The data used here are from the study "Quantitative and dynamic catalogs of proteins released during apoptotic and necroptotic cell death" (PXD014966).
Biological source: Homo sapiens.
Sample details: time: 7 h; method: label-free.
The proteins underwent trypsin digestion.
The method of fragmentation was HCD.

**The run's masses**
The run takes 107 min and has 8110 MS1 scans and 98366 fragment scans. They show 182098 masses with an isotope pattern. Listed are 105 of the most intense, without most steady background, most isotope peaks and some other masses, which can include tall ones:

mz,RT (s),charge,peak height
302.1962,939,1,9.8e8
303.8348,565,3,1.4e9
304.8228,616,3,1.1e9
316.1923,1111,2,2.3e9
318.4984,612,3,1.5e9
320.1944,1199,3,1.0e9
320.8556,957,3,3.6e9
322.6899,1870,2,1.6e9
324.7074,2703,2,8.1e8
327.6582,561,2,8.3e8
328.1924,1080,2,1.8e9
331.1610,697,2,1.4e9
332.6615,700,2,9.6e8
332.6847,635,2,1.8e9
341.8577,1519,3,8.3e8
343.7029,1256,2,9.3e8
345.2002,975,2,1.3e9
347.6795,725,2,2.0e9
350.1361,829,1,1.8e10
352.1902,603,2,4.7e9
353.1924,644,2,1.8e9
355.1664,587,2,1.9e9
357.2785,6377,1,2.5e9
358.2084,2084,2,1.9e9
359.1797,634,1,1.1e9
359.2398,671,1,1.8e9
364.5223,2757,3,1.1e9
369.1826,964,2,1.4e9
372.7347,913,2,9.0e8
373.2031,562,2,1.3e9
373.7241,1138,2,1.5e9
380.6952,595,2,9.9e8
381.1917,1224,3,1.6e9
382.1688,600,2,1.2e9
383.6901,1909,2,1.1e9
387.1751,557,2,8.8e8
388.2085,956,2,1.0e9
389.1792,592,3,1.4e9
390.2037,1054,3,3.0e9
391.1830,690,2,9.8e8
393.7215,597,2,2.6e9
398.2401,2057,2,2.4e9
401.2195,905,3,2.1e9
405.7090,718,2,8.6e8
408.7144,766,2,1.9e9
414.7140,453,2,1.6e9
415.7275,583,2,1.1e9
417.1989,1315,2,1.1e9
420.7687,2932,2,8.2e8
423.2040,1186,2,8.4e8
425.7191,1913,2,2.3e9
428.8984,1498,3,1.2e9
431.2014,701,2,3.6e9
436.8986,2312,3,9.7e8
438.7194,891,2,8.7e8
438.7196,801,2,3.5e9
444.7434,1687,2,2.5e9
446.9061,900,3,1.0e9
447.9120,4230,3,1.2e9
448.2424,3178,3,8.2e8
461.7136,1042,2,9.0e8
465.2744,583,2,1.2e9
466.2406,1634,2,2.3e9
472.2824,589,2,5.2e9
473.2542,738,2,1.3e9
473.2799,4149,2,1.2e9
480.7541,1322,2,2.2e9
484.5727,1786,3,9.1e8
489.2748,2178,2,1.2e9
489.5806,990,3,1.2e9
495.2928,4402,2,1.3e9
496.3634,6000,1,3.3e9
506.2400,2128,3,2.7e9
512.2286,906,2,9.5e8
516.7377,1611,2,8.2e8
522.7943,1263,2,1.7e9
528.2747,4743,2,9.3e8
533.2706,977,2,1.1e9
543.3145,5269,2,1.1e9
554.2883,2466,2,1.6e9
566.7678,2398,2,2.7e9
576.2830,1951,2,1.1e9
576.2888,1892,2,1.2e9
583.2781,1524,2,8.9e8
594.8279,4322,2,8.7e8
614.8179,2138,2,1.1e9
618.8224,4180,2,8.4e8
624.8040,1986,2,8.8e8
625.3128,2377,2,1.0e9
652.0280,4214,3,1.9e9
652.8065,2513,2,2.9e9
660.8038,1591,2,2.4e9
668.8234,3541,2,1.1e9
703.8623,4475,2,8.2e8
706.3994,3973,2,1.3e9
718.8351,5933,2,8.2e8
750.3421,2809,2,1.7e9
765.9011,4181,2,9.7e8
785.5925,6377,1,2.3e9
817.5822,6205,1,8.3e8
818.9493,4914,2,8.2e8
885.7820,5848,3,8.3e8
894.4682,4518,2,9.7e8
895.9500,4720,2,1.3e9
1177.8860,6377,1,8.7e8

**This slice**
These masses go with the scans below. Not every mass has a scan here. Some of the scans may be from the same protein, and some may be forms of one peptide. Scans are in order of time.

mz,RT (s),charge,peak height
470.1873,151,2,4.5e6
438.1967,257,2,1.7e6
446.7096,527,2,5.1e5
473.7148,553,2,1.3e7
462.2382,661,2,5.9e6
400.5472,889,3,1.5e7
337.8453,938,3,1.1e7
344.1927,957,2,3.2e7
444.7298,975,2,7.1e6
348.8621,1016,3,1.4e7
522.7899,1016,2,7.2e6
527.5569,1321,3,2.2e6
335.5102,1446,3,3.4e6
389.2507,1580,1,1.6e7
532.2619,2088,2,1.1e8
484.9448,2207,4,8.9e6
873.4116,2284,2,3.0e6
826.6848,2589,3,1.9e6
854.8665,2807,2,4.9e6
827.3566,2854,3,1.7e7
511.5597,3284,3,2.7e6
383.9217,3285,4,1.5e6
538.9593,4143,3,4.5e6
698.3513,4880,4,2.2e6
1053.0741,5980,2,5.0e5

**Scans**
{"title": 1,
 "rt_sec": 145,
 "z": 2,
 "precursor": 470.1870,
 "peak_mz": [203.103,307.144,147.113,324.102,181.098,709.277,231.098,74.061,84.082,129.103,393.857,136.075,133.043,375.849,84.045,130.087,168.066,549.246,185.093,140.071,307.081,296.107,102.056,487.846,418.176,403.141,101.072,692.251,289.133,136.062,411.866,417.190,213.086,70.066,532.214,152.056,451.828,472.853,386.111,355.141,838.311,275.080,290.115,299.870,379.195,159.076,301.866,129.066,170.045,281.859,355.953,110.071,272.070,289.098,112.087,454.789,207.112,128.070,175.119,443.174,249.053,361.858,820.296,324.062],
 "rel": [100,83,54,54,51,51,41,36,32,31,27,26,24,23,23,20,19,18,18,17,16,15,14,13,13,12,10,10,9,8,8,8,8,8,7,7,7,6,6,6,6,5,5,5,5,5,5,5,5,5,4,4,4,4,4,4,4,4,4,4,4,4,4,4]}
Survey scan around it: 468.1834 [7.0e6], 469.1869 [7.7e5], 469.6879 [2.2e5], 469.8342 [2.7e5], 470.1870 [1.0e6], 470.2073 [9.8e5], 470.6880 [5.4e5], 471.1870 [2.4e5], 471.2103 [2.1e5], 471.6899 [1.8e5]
Potential peptides:
- TEC[Carbamidomethyl]NQC[Carbamidomethyl]K (99%)
Protein: RNA-binding protein EWS (EWSR1, Q01844)
Explained peaks: a1 at 74.061, immonium E-H2O at 84.045, immonium K-NH3 at 84.082, immonium Q at 101.072, immonium E at 102.056, y1-H2O at 129.103, y1-NH3 at 130.087, immonium C(cam) at 133.043, y1 at 147.113, a2 at 203.103, b2-H2O at 213.086, b2 at 231.098, int C[Carbamidomethyl]N at 275.080, int QC[Carbamidomethyl] at 289.098, y2-H2O at 289.133, y2-NH3 at 290.115, y2 at 307.144, y5 2+ at 355.141, int C[Carbamidomethyl]NQ at 403.141, y3-H2O at 417.190, y3-NH3 at 418.176, y4-NH3 at 532.214, y4 at 549.246, y5-NH3 at 692.251, y5 at 709.277

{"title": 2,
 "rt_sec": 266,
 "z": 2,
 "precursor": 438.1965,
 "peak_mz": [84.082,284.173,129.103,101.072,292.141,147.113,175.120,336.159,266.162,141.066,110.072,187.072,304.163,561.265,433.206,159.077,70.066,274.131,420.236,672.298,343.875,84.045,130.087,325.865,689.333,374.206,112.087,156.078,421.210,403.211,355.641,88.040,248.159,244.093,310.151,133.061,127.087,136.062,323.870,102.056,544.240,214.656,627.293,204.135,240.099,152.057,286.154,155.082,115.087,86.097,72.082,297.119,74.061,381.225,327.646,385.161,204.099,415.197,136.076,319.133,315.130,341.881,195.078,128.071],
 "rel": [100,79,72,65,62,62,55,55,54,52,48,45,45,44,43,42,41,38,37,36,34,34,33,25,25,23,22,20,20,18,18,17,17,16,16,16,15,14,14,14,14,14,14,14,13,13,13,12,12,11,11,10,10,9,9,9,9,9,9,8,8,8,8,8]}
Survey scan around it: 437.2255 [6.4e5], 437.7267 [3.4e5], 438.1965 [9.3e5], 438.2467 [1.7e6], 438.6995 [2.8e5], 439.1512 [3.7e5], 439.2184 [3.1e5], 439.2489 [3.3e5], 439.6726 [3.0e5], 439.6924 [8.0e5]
Potential peptides:
- ADQQEER (99%)
Protein: ATP-dependent RNA helicase DDX24 (DDX24, Q9GZR7)
Explained peaks: immonium E-H2O at 84.045, immonium D at 88.040, immonium Q at 101.072, immonium E at 102.056, immonium R-NH3 at 112.087, a2 at 159.077, y1 at 175.120, b2 at 187.072, y2-H2O at 286.154, b3-H2O at 297.119, y2 at 304.163, b3 at 315.130, y5-H2O 2+ at 336.159, y3-H2O at 415.197, y3 at 433.206, y4-NH3 at 544.240, y4 at 561.265, y5-NH3 at 672.298

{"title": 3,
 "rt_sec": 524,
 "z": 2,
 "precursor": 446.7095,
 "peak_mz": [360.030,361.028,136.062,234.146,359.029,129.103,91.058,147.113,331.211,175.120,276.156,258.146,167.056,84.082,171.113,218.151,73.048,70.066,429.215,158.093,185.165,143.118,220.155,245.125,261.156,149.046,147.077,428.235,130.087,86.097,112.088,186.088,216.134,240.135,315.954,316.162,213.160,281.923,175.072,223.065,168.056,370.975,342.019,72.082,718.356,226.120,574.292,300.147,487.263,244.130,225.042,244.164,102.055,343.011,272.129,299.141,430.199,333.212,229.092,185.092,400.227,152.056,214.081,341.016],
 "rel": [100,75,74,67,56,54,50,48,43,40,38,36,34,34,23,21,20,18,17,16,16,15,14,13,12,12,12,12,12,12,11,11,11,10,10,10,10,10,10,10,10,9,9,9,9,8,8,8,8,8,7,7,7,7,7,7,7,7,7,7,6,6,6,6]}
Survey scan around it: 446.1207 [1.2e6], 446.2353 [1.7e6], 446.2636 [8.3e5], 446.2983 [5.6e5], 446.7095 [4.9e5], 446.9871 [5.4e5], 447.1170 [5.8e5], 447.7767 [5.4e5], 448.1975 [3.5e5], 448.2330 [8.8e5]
Potential peptides:
- SSGSSSGPAR (90%)
Protein: Zinc finger protein 318 (ZNF318, Q5VUA4)
Explained peaks: immonium P at 70.066, immonium R-NH3 at 112.088, a2 at 147.077, y1-NH3 at 158.093, b2 at 175.072, y1 at 175.120, b3-H2O at 214.081, y4 at 400.227, y5 at 487.263, y6 at 574.292, y8 at 718.356

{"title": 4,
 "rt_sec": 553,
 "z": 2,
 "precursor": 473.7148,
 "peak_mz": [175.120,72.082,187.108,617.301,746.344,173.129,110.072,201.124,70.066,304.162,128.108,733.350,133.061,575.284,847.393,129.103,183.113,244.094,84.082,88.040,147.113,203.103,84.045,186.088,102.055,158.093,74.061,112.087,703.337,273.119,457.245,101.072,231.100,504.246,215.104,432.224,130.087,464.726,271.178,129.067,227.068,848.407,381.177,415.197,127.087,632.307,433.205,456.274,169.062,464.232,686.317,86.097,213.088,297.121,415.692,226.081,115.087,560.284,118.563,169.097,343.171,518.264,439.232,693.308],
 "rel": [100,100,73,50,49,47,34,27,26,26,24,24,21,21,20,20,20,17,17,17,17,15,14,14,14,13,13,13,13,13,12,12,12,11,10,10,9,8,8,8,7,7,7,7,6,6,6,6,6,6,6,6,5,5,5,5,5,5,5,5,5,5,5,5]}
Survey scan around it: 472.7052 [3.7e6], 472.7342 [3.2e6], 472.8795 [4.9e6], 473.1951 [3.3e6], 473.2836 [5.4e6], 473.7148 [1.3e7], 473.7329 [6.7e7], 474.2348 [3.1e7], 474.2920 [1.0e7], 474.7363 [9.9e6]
Potential peptides:
- DQQAAEER (99%)
Protein: Thromboxane-A synthase (TBXAS1, P24557)
Explained peaks: immonium E-H2O at 84.045, a1 at 88.040, immonium Q at 101.072, immonium E at 102.055, immonium R-NH3 at 112.087, y1-NH3 at 158.093, y1 at 175.120, b2-H2O at 226.081, b2-NH3 at 227.068, b2 at 244.094, y2 at 304.162, y6-H2O 2+ at 343.171, y3-H2O at 415.197, y3 at 433.205, y4 at 504.246, y5 at 575.284, y6-NH3 at 686.317, y6 at 703.337

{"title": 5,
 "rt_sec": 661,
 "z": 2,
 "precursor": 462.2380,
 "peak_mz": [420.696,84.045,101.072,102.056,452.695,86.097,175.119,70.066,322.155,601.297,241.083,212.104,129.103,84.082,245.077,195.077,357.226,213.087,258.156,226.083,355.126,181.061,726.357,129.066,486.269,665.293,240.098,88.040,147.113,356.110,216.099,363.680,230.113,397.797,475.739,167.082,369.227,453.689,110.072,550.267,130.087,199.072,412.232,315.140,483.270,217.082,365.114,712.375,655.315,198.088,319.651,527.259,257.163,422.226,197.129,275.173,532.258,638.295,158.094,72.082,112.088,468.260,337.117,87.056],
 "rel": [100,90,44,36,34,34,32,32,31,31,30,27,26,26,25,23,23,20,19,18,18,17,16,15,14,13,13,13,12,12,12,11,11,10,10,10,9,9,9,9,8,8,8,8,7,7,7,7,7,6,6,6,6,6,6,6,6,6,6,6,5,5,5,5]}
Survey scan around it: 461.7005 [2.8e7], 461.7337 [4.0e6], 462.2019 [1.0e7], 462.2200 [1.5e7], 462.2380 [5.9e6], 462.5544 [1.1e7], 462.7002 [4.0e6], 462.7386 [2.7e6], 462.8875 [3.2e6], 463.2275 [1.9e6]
Potential peptides:
- PNTQNPPR (60%)
Protein: Transport and Golgi organization protein 1 homolog (MIA3, Q5JRA6), if the peptide is right
Explained peaks: immonium P at 70.066, immonium Q-NH3 at 84.045, immonium N at 87.056, immonium Q at 101.072, immonium R-NH3 at 112.088, y1-NH3 at 158.094, y1 at 175.119, b2-NH3 at 195.077, b2 at 212.104, y3 at 369.227, y4 at 483.270, y6 at 712.375

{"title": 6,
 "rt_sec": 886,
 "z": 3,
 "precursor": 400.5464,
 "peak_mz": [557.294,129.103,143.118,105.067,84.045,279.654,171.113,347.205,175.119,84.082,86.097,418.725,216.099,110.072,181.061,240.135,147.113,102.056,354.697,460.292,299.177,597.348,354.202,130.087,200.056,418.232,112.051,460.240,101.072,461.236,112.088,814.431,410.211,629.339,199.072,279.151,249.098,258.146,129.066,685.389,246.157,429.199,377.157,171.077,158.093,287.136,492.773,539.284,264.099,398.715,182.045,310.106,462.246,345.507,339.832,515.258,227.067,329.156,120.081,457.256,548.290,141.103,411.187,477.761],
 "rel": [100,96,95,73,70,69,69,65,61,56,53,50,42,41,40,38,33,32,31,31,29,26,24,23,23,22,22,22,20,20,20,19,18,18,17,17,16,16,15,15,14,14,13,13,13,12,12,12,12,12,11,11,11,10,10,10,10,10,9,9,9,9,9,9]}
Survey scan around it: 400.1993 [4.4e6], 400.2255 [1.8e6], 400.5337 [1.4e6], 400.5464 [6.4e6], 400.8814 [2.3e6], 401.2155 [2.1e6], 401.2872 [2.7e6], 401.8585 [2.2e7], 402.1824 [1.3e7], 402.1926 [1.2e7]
Potential peptides:
- SQAVEKPPSEK (99%)
Protein: Centromere protein V (CENPV, Q7Z7K6)
Explained peaks: immonium E-H2O at 84.045, immonium K-NH3 at 84.082, immonium Q at 101.072, immonium E at 102.056, y1-H2O at 129.103, y1-NH3 at 130.087, y1 at 147.113, b2-NH3 at 199.072, b2 at 216.099, y2-H2O at 258.146, y5 2+ at 279.151, b3 at 287.136, y7-H2O 2+ at 398.715, int PPSE at 411.187, y8 2+ at 457.256, y4 at 460.240, y9 2+ at 492.773, y5-H2O at 539.284, y10-NH3 2+ at 548.290, y5 at 557.294, y6 at 685.389, y7 at 814.431

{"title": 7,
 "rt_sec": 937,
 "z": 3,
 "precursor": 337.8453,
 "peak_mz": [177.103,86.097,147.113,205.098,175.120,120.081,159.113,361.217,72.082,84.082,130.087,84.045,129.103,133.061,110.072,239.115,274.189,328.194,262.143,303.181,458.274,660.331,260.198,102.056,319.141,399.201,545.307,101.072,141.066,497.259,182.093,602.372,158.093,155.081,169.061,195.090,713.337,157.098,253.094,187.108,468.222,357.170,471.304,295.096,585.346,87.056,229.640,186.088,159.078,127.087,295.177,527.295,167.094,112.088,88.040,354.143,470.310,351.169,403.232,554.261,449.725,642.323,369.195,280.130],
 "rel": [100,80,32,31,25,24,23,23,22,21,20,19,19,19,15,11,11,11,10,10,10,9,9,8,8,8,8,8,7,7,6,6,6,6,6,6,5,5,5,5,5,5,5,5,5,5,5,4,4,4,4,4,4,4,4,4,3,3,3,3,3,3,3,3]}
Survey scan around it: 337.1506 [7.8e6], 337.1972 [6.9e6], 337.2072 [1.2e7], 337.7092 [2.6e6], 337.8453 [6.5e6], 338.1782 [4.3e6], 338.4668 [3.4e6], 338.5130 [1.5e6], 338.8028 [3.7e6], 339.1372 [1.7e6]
Potential peptides:
- LTHDSPSVR (99%)
Protein: U1 small nuclear ribonucleoprotein C (SNRPC, P09234)
Explained peaks: immonium V at 72.082, immonium L/I at 86.097, immonium D at 88.040, immonium H at 110.072, immonium R-NH3 at 112.088, y1-NH3 at 158.093, y1 at 175.120, y4 2+ at 229.640, y2 at 274.189, int THD at 354.143, y3 at 361.217, y7 2+ at 399.201, y8 2+ at 449.725, y4 at 458.274, y5-H2O at 527.295, y5 at 545.307, b5 at 554.261, y6-H2O at 642.323, y6 at 660.331

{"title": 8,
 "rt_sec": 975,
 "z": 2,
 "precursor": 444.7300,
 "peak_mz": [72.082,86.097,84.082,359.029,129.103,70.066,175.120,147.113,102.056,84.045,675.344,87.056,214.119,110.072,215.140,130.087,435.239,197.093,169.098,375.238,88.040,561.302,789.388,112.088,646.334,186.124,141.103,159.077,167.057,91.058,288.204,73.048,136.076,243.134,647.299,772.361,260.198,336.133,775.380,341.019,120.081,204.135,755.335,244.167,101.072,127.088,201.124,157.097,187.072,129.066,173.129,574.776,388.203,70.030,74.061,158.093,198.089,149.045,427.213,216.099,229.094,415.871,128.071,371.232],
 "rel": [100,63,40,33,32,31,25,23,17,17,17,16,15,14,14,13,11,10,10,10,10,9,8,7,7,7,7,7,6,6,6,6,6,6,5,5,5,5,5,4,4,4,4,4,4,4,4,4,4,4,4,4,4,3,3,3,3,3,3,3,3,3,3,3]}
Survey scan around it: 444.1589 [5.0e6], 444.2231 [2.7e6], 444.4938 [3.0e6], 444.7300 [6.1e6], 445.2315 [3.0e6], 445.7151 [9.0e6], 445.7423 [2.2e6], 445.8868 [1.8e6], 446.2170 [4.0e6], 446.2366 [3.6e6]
Potential peptides:
- VNNDASLR (99%)
Protein: Girdin (CCDC88A, Q3V6T2)
Explained peaks: immonium V at 72.082, immonium L/I at 86.097, immonium N at 87.056, immonium D at 88.040, immonium R-NH3 at 112.088, y1-NH3 at 158.093, y1 at 175.120, a2 at 186.124, b2-NH3 at 197.093, b2 at 214.119, y2 at 288.204, y3 at 375.238, y5 at 561.302, y6 at 675.344, y7-NH3 at 772.361, y7 at 789.388

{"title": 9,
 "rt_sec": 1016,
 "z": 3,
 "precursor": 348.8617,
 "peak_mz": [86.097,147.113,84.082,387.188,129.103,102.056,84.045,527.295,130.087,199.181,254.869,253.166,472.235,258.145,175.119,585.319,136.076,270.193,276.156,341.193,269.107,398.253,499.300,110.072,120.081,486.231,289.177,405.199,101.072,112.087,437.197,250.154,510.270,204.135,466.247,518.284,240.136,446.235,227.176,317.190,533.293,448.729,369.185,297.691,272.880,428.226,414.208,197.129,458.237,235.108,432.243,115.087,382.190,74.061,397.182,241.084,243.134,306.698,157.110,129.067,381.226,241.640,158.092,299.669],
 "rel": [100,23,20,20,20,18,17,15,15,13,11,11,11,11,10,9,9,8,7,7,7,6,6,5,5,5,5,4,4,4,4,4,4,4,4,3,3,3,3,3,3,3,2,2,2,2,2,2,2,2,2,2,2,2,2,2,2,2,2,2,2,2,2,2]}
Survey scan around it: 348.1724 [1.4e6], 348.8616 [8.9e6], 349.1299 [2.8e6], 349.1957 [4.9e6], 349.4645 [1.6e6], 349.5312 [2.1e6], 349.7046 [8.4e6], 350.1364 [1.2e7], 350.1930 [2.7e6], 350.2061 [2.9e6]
Potential peptides:
- LRQELEEK (99%)
Protein: Girdin (CCDC88A, Q3V6T2) (or a close relative)
Explained peaks: y1 2+ at 74.061, immonium E-H2O at 84.045, immonium K-NH3 at 84.082, immonium L/I at 86.097, immonium Q at 101.072, immonium E at 102.056, immonium R-NH3 at 112.087, y1-H2O at 129.103, y1-NH3 at 130.087, y1 at 147.113, int EL at 243.134, b2-NH3 at 253.166, y2-H2O at 258.145, b2 at 270.193, y2 at 276.156, b3-NH3 at 381.226, y3-H2O at 387.188, b3 at 398.253, y3 at 405.199, int RQE at 414.208, y7 2+ at 466.247, a4 at 499.300, b4-NH3 at 510.270, y4 at 518.284, b4 at 527.295

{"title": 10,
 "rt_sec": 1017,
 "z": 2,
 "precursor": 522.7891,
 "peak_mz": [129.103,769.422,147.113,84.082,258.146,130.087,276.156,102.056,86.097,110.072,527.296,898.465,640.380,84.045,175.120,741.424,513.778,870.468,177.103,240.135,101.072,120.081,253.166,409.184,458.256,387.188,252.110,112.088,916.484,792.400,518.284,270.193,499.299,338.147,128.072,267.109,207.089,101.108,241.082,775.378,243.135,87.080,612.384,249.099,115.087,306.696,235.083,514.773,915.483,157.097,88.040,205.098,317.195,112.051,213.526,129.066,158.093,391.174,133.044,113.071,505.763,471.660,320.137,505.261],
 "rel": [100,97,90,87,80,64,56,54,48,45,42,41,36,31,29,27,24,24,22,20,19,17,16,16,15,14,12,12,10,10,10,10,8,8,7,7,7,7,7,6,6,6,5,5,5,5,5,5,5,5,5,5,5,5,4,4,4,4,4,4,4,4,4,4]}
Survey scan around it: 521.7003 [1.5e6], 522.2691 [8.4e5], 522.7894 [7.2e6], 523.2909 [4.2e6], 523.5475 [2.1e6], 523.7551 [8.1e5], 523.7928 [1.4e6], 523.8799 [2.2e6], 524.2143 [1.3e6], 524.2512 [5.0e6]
The same neutral mass as scan 9, in a different charge state and at about the same time. Shared peaks include that scan's b2, b4, y1, y2 and y4.
Potential peptides:
- LRQELEEK (98%)
Protein: Girdin (CCDC88A, Q3V6T2) (or a close relative)
Explained peaks: immonium E-H2O at 84.045, immonium K-NH3 at 84.082, immonium L/I at 86.097, immonium Q at 101.072, immonium K at 101.108, immonium E at 102.056, immonium R-NH3 at 112.088, y1-H2O at 129.103, y1-NH3 at 130.087, y1 at 147.113, int EL at 243.135, b2-NH3 at 253.166, y2-H2O at 258.146, b2 at 270.193, y2 at 276.156, y3-H2O at 387.188, a4 at 499.299, y4 at 518.284, b4 at 527.296, a5 at 612.384, b5 at 640.380, a6 at 741.424, b6 at 769.422, a7 at 870.468, b7 at 898.465

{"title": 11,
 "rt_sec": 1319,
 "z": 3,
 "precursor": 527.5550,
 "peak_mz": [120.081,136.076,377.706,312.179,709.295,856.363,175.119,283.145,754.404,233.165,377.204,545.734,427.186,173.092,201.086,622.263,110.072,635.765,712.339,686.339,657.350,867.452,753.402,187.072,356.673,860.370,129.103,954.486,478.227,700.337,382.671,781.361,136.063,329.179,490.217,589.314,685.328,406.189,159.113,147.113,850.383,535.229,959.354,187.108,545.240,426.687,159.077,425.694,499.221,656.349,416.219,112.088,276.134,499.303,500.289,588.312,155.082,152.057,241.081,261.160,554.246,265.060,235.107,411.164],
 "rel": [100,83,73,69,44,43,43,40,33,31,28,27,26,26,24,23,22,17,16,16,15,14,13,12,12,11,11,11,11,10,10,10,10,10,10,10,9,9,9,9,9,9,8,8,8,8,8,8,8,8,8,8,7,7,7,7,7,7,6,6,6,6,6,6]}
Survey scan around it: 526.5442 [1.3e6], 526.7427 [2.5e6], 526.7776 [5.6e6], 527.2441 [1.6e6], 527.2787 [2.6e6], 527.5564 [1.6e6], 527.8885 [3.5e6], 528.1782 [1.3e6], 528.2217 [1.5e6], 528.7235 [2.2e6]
Potential peptides:
- YFSADHC[Carbamidomethyl]SSVDHR (99%)
Protein: Zinc finger protein 318 (ZNF318, Q5VUA4)
Explained peaks: immonium H at 110.072, immonium R-NH3 at 112.088, immonium F at 120.081, immonium Y at 136.076, y1 at 175.119, a2 at 283.145, y2 at 312.179, int SADH at 411.164, y8-H2O 2+ at 490.217, y8 2+ at 499.221, y11 2+ at 635.765, y6 at 700.337, y12 2+ at 709.295, y7 at 860.370

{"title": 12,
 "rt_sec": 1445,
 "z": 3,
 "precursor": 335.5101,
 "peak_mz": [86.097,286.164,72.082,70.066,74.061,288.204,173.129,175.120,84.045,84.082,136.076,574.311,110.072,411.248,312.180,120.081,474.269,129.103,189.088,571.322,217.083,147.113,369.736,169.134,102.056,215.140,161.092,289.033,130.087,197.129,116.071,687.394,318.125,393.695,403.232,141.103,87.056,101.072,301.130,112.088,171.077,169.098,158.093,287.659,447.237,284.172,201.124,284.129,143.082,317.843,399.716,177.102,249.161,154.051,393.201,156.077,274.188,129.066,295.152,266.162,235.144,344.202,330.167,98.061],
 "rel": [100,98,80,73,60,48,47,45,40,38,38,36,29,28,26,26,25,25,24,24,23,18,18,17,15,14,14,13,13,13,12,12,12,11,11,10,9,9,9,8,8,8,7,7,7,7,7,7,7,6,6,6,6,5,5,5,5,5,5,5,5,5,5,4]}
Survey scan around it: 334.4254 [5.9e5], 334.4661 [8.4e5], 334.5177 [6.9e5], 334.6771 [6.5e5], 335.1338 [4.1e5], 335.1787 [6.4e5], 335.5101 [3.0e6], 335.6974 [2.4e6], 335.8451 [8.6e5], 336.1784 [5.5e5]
Potential peptides:
- TSEIYVHR (99%)
Protein: ATP-dependent RNA helicase DDX24 (DDX24, Q9GZR7)
Explained peaks: immonium V at 72.082, a1 at 74.061, immonium E-H2O at 84.045, immonium L/I at 86.097, immonium E at 102.056, immonium H at 110.072, immonium R-NH3 at 112.088, immonium Y at 136.076, y1-NH3 at 158.093, a2 at 161.092, b2-H2O at 171.077, y1 at 175.120, b2 at 189.088, int SE at 217.083, y4 2+ at 287.659, y2-NH3 at 295.152, y2 at 312.180, int SEI at 330.167, y5 2+ at 344.202, y6-H2O 2+ at 399.716, y3 at 411.248, y4 at 574.311, y5 at 687.394

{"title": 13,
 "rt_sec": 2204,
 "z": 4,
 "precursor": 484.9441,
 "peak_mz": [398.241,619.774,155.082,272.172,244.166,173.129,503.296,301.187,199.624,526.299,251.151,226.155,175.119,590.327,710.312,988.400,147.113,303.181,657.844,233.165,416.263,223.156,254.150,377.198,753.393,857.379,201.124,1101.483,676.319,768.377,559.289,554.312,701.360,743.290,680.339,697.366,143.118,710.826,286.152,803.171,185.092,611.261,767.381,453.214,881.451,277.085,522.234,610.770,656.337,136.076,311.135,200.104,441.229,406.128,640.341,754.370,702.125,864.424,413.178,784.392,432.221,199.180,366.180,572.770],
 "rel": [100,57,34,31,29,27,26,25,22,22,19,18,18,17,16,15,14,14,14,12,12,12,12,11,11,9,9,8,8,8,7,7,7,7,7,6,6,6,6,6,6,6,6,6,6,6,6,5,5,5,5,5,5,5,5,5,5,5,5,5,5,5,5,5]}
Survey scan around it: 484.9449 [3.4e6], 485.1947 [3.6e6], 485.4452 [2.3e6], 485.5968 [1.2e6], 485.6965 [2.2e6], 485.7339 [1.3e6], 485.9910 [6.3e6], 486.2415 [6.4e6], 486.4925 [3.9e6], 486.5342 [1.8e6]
Potential peptides: no peptide assigned

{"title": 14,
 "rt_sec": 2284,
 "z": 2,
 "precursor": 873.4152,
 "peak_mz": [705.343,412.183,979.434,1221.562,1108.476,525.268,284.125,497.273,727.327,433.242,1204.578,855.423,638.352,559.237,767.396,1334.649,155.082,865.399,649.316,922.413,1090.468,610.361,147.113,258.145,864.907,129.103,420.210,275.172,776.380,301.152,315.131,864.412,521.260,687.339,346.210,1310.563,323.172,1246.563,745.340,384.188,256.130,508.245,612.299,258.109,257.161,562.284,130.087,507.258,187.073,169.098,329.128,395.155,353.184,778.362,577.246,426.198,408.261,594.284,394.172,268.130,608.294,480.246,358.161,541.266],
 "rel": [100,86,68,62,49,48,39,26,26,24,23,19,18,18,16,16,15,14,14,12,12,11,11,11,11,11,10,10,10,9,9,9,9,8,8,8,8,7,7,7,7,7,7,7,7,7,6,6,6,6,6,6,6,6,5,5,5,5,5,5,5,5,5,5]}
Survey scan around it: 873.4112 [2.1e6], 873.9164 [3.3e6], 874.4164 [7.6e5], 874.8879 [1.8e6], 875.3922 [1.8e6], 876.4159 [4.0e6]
Potential peptides:
- PGEQILEGGSESESAQK (99%)
Protein: Transport and Golgi organization protein 1 homolog (MIA3, Q5JRA6)
Explained peaks: y1-H2O at 129.103, y1-NH3 at 130.087, y1 at 147.113, b2 at 155.082, int GE at 187.073, a3 at 256.130, y2-H2O at 257.161, int EQ at 258.109, y2-NH3 at 258.145, y2 at 275.172, b3 at 284.125, int GEQ at 315.131, y3 at 346.210, a4 at 384.188, b4-H2O at 394.172, b4-NH3 at 395.155, b4 at 412.183, y4 at 433.242, a5 at 497.273, b5-H2O at 507.258, b5-NH3 at 508.245, b5 at 525.268, y5 at 562.284, a6 at 610.361, b6 at 638.352, y6 at 649.316, b7 at 767.396, y7 at 778.362, precursor-H2O 2+ at 864.412, precursor-NH3 2+ at 864.907, y8 at 865.399, y9 at 922.413, y10 at 979.434, y11-H2O at 1090.468, y11 at 1108.476, y12 at 1221.562, y13 at 1334.649

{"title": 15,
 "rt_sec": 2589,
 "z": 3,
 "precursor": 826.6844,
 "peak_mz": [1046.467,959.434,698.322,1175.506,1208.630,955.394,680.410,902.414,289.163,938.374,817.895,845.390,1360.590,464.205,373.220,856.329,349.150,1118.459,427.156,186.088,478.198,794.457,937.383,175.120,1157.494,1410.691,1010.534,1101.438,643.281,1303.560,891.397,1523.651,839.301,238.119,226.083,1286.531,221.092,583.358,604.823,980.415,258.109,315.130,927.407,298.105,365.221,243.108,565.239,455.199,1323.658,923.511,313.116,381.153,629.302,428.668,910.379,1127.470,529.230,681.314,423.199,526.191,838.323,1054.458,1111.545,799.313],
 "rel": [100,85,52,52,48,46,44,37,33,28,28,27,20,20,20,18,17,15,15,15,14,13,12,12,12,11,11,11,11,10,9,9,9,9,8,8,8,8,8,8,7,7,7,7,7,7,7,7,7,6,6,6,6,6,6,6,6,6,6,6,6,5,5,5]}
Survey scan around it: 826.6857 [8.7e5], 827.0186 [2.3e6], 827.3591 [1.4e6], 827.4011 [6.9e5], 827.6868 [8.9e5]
Potential peptides:
- QDHPSSM[Oxidation]GVYGQESGGFS[Dehydrated]GPGENR (85%)
Protein: RNA-binding protein EWS (EWSR1, Q01844)
Explained peaks: y1 at 175.120, int GQ at 186.088, int YG at 221.092, b2-H2O at 226.083, y4 2+ at 238.119, int QE at 258.109, y2 at 289.163, int GQE at 315.130, int YGQ at 349.150, b3 at 381.153, y8 2+ at 423.199, b8 2+ at 428.668, int YGQE at 478.198, b5 at 565.239, y6 at 629.302, y13-H2O 2+ at 643.281, y7 at 698.322, b7 at 799.313, b8-H2O at 838.323, b8-NH3 at 839.301, y8 at 845.390, b8 at 856.329, b9-CH4SO at 891.397, y9 at 902.414, a9 at 927.407, b9-H2O at 937.383, b9-NH3 at 938.374, b9 at 955.394, y10 at 959.434, y11 at 1046.467, b10-CH4SO at 1054.458, b10-NH3 at 1101.438, b10 at 1118.459, y12-H2O at 1157.494, y12 at 1175.506, y14 at 1360.590, y15 at 1523.651

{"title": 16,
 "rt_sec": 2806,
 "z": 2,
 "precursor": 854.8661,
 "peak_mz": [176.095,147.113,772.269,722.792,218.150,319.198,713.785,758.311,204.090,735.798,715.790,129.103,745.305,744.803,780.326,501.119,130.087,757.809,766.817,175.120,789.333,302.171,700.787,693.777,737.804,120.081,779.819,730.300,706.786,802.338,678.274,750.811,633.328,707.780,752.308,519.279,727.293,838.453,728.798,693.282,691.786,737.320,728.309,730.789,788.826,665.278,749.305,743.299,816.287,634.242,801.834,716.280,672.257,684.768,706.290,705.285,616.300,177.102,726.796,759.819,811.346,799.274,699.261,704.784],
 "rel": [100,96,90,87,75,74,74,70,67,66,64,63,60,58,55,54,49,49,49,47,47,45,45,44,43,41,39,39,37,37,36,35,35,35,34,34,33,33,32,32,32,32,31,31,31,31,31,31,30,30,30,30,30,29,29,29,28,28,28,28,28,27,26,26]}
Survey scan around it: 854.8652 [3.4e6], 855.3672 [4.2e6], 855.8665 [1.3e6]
Potential peptides: unknown

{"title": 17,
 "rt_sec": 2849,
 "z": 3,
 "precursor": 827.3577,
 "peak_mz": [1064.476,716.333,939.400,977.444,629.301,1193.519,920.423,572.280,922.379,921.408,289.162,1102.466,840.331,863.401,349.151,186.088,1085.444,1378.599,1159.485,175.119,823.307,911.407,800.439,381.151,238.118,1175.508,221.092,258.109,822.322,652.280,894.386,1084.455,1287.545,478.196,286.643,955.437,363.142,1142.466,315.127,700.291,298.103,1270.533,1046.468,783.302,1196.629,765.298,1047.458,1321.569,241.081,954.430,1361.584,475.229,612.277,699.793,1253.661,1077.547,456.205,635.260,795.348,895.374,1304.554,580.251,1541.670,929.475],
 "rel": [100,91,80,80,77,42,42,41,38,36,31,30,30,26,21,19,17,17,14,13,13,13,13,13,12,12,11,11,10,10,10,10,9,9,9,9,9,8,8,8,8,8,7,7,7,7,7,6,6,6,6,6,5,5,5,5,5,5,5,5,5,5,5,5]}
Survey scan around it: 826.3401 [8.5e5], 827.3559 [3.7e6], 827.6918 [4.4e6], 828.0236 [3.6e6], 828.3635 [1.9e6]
Relative to scan 15, the neutral mass is about 2.02 Da heavier. The peaks in common include scan 15's b3, y1, y2, y4 2+ and y6.
Potential peptides:
- QDHPSSMGVYGQESGGFSGPGENR (99%)
Protein: RNA-binding protein EWS (EWSR1, Q01844)
Explained peaks: y1 at 175.119, int GQ at 186.088, int YG at 221.092, y4 2+ at 238.118, int QE at 258.109, y5 2+ at 286.643, y2 at 289.162, int YGQ at 349.151, b3-H2O at 363.142, b3 at 381.151, y4 at 475.229, int YGQE at 478.196, y5 at 572.280, b11 2+ at 580.251, y6-NH3 at 612.277, y6 at 629.301, b13-H2O 2+ at 699.793, b13-H2O 2+ M+1 at 700.291, y7 at 716.333, b7-H2O at 765.298, b7 at 783.302, b8-H2O at 822.322, b8-NH3 at 823.307, b8 at 840.331, y8 at 863.401, a9 at 911.407, y9 at 920.423, b9-NH3 at 922.379, b9 at 939.400, y10 at 977.444, y11-H2O at 1046.468, y11-NH3 at 1047.458, y11 at 1064.476, b10-H2O at 1084.455, b10-NH3 at 1085.444, b10 at 1102.466, b11-NH3 at 1142.466, b11 at 1159.485, y12-H2O at 1175.508, y12 at 1193.519, b12 at 1287.545, y13-NH3 at 1304.554, y13 at 1321.569, y14-NH3 at 1361.584, y14 at 1378.599, y15 at 1541.670

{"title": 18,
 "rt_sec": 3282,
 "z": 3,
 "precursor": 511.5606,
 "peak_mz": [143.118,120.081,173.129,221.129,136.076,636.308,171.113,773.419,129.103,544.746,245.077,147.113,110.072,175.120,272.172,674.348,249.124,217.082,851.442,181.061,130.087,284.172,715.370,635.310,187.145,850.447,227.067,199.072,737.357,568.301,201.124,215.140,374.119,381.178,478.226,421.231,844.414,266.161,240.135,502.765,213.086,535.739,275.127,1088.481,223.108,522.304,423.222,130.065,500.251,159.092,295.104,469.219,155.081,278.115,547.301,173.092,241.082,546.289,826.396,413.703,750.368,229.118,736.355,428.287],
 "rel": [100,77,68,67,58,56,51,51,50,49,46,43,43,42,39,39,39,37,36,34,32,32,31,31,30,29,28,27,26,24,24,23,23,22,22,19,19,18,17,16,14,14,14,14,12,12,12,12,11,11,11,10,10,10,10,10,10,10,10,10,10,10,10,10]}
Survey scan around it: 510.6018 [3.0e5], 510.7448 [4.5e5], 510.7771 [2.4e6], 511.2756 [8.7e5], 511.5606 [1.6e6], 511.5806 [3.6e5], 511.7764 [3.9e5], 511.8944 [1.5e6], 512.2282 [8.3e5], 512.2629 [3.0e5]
Potential peptides:
- EDSLDEEFFHHK (99%)
Protein: Transport and Golgi organization protein 1 homolog (MIA3, Q5JRA6)
Explained peaks: immonium H at 110.072, immonium F at 120.081, y1-H2O at 129.103, y1-NH3 at 130.087, y1 at 147.113, a2 at 217.082, b2-H2O at 227.067, b2 at 245.077, y2-H2O at 266.161, y2 at 284.172, int DEE at 374.119, y6-H2O 2+ at 413.703, y3 at 421.231, y7-H2O 2+ at 478.226, y8-H2O 2+ at 535.739, y8 2+ at 544.746, y4 at 568.301, y5 at 715.370, y6-H2O at 826.396, y6 at 844.414, y8 at 1088.481

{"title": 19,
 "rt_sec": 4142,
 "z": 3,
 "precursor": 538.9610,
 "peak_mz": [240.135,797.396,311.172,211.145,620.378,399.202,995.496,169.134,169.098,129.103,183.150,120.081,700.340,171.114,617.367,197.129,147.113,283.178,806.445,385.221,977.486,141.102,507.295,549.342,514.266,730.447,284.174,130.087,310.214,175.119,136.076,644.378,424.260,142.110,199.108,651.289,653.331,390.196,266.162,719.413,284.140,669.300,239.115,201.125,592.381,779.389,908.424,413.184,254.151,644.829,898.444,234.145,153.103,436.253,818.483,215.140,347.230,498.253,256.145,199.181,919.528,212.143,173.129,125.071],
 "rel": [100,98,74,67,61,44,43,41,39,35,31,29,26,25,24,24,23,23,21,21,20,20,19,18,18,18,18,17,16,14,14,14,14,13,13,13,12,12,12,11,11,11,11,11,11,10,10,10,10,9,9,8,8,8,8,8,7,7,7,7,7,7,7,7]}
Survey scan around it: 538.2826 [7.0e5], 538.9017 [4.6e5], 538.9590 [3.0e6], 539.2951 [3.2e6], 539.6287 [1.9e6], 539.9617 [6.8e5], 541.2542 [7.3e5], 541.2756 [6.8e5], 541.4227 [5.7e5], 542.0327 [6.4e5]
Potential peptides:
- LPVPAAAPTPWETHK (99%)
Protein: Transducin beta-like protein 3 (TBL3, Q12788)
Explained peaks: y1-H2O at 129.103, y1-NH3 at 130.087, int PA-CO at 141.102, y1 at 147.113, int PA at 169.098, int PV-CO at 169.134, int PT-CO at 171.114, a2 at 183.150, int PV at 197.129, int PT at 199.108, b2 at 211.145, int TH at 239.115, int PAA at 240.135, int PW-CO at 256.145, y2-H2O at 266.162, int PW at 284.140, y2 at 284.174, b3 at 310.214, int PAAA at 311.172, y3 at 385.221, y6-H2O 2+ at 390.196, y6 2+ at 399.202, int PWE at 413.184, int PVPAA at 436.253, y8 2+ at 498.253, int PVPAAA at 507.295, y4 at 514.266, b6 at 549.342, a7 at 592.381, b7 at 620.378, y12-NH3 2+ at 644.829, int PWETH at 651.289, y12 2+ at 653.331, y5 at 700.340, y6-H2O at 779.389, y6 at 797.396, b9 at 818.483, y7 at 898.444, y8-H2O at 977.486, y8 at 995.496

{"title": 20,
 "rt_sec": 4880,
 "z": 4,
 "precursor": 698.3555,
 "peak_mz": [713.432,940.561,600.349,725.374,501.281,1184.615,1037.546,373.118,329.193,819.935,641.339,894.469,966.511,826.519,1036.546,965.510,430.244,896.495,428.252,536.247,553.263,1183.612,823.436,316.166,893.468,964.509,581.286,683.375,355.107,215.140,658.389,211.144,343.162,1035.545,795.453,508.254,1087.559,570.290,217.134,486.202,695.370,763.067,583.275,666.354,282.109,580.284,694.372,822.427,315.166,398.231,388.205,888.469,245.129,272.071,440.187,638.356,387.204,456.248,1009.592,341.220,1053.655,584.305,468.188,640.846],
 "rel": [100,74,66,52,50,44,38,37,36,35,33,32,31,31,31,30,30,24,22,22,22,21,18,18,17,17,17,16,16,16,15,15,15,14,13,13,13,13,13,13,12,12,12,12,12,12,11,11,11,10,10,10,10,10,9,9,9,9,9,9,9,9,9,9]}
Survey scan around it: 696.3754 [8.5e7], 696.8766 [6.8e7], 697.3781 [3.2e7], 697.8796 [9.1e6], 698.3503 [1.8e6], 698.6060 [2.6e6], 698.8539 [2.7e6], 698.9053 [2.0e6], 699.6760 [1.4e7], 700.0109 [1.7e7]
Potential peptides:
- EC[Carbamidomethyl]TLLPETAHPDAAFQLTHAAQQLK (90%)
Protein: Integrator complex subunit 14 (INTS14, Q96SY0)
Explained peaks: b2-H2O at 272.071, b3-H2O at 373.118, y7 2+ at 398.231, b4-H2O at 486.202, int PETAH at 536.247, y6 at 658.389, y20 3+ at 725.374, y21 3+ at 763.067, y7 at 795.453, y15 2+ at 819.935, y16 2+ at 888.469, y8 at 896.495, y18-H2O 2+ at 965.510, y9 at 1009.592, y20 2+ at 1087.559

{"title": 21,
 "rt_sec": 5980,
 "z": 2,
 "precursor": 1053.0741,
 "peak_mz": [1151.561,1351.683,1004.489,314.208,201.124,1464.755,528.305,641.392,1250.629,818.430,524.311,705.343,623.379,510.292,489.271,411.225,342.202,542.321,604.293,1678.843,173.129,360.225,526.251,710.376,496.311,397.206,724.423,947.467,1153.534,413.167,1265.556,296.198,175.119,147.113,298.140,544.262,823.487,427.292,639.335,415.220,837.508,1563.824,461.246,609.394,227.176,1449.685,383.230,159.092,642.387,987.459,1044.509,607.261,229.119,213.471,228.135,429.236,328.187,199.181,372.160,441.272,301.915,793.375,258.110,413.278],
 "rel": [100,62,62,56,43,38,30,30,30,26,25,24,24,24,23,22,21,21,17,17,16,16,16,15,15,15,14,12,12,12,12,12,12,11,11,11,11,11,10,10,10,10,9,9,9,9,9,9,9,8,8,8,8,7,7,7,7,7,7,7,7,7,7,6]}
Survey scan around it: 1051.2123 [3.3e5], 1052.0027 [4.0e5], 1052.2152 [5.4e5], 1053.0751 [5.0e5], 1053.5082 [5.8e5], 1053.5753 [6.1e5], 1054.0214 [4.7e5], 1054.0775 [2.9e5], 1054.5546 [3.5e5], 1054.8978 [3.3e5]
Potential peptides:
- SLLIDVITVFGELTDENVK (99%)
Protein: Vacuolar protein sorting-associated protein VTA1 homolog (VTA1, Q9NP79)
Explained peaks: y1 at 147.113, a2 at 173.129, int LL-CO at 199.181, b2 at 201.124, int LL at 227.176, int ID at 229.119, b3-H2O at 296.198, b3 at 314.208, int IDV at 328.187, int LID at 342.202, y3 at 360.225, int VITV at 413.278, b4 at 427.292, int DVIT at 429.236, int LIDV at 441.272, y4 at 489.271, b5-H2O at 524.311, b5 at 542.321, y5 at 604.293, b6-H2O at 623.379, b6 at 641.392, y6 at 705.343, y7 at 818.430, b8-H2O at 837.508, y8 at 947.467, y9-NH3 at 987.459, y9 at 1004.489, y10 at 1151.561, y11 at 1250.629, y12 at 1351.683, y13 at 1464.755, y14 at 1563.824, y15 at 1678.843

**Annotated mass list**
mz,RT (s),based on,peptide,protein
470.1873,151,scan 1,TEC[Carbamidomethyl]NQC[Carbamidomethyl]K,EWSR1
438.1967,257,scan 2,ADQQEER,DDX24
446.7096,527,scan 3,SSGSSSGPAR,ZNF318
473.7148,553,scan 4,DQQAAEER,TBXAS1
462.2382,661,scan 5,PNTQNPPR (uncertain),"MIA3, if the peptide is right"
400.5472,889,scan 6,SQAVEKPPSEK,CENPV
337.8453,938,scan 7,LTHDSPSVR,SNRPC
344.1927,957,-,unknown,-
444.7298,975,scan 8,VNNDASLR,CCDC88A
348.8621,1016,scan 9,LRQELEEK,CCDC88A (or a close relative)
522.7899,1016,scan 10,LRQELEEK,CCDC88A (or a close relative)
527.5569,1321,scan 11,YFSADHC[Carbamidomethyl]SSVDHR,ZNF318
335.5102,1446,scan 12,TSEIYVHR,DDX24
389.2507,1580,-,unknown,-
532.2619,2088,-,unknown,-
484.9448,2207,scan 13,unknown,-
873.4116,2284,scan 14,PGEQILEGGSESESAQK,MIA3
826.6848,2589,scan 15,QDHPSSM[Oxidation]GVYGQESGGFS[Dehydrated]GPGENR,EWSR1
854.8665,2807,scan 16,unknown,-
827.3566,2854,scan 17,QDHPSSMGVYGQESGGFSGPGENR,EWSR1
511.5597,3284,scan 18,EDSLDEEFFHHK,MIA3
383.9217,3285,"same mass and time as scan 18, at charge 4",EDSLDEEFFHHK,MIA3
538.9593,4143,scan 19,LPVPAAAPTPWETHK,TBL3
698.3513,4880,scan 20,EC[Carbamidomethyl]TLLPETAHPDAAFQLTHAAQQLK,INTS14
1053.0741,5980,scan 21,SLLIDVITVFGELTDENVK,VTA1

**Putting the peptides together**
- Scans 1, 15 and 17: 2 peptides of RNA-binding protein EWS (EWSR1, Q01844). These scans cover residues 269-292 and 538-544 of its 656 residues.
- Scans 2 and 12: 2 peptides of ATP-dependent RNA helicase DDX24 (DDX24, Q9GZR7). These scans cover residues 667-674 and 773-779 of its 859 residues.
- Scans 3 and 11: 2 peptides of Zinc finger protein 318 (ZNF318, Q5VUA4). These scans cover residues 28-37 and 639-651 of its 2279 residues.
- Scans 8, 9 and 10: 2 peptides of Girdin (CCDC88A, Q3V6T2). These scans cover residues 68-75 and 263-270 of its 1871 residues. 1 of the peptides could also come from a close relative.
- Scans 14 and 18: 2 peptides of Transport and Golgi organization protein 1 homolog (MIA3, Q5JRA6). These scans cover residues 545-561 and 684-695 of its 1907 residues. Scan 5 may belong here too.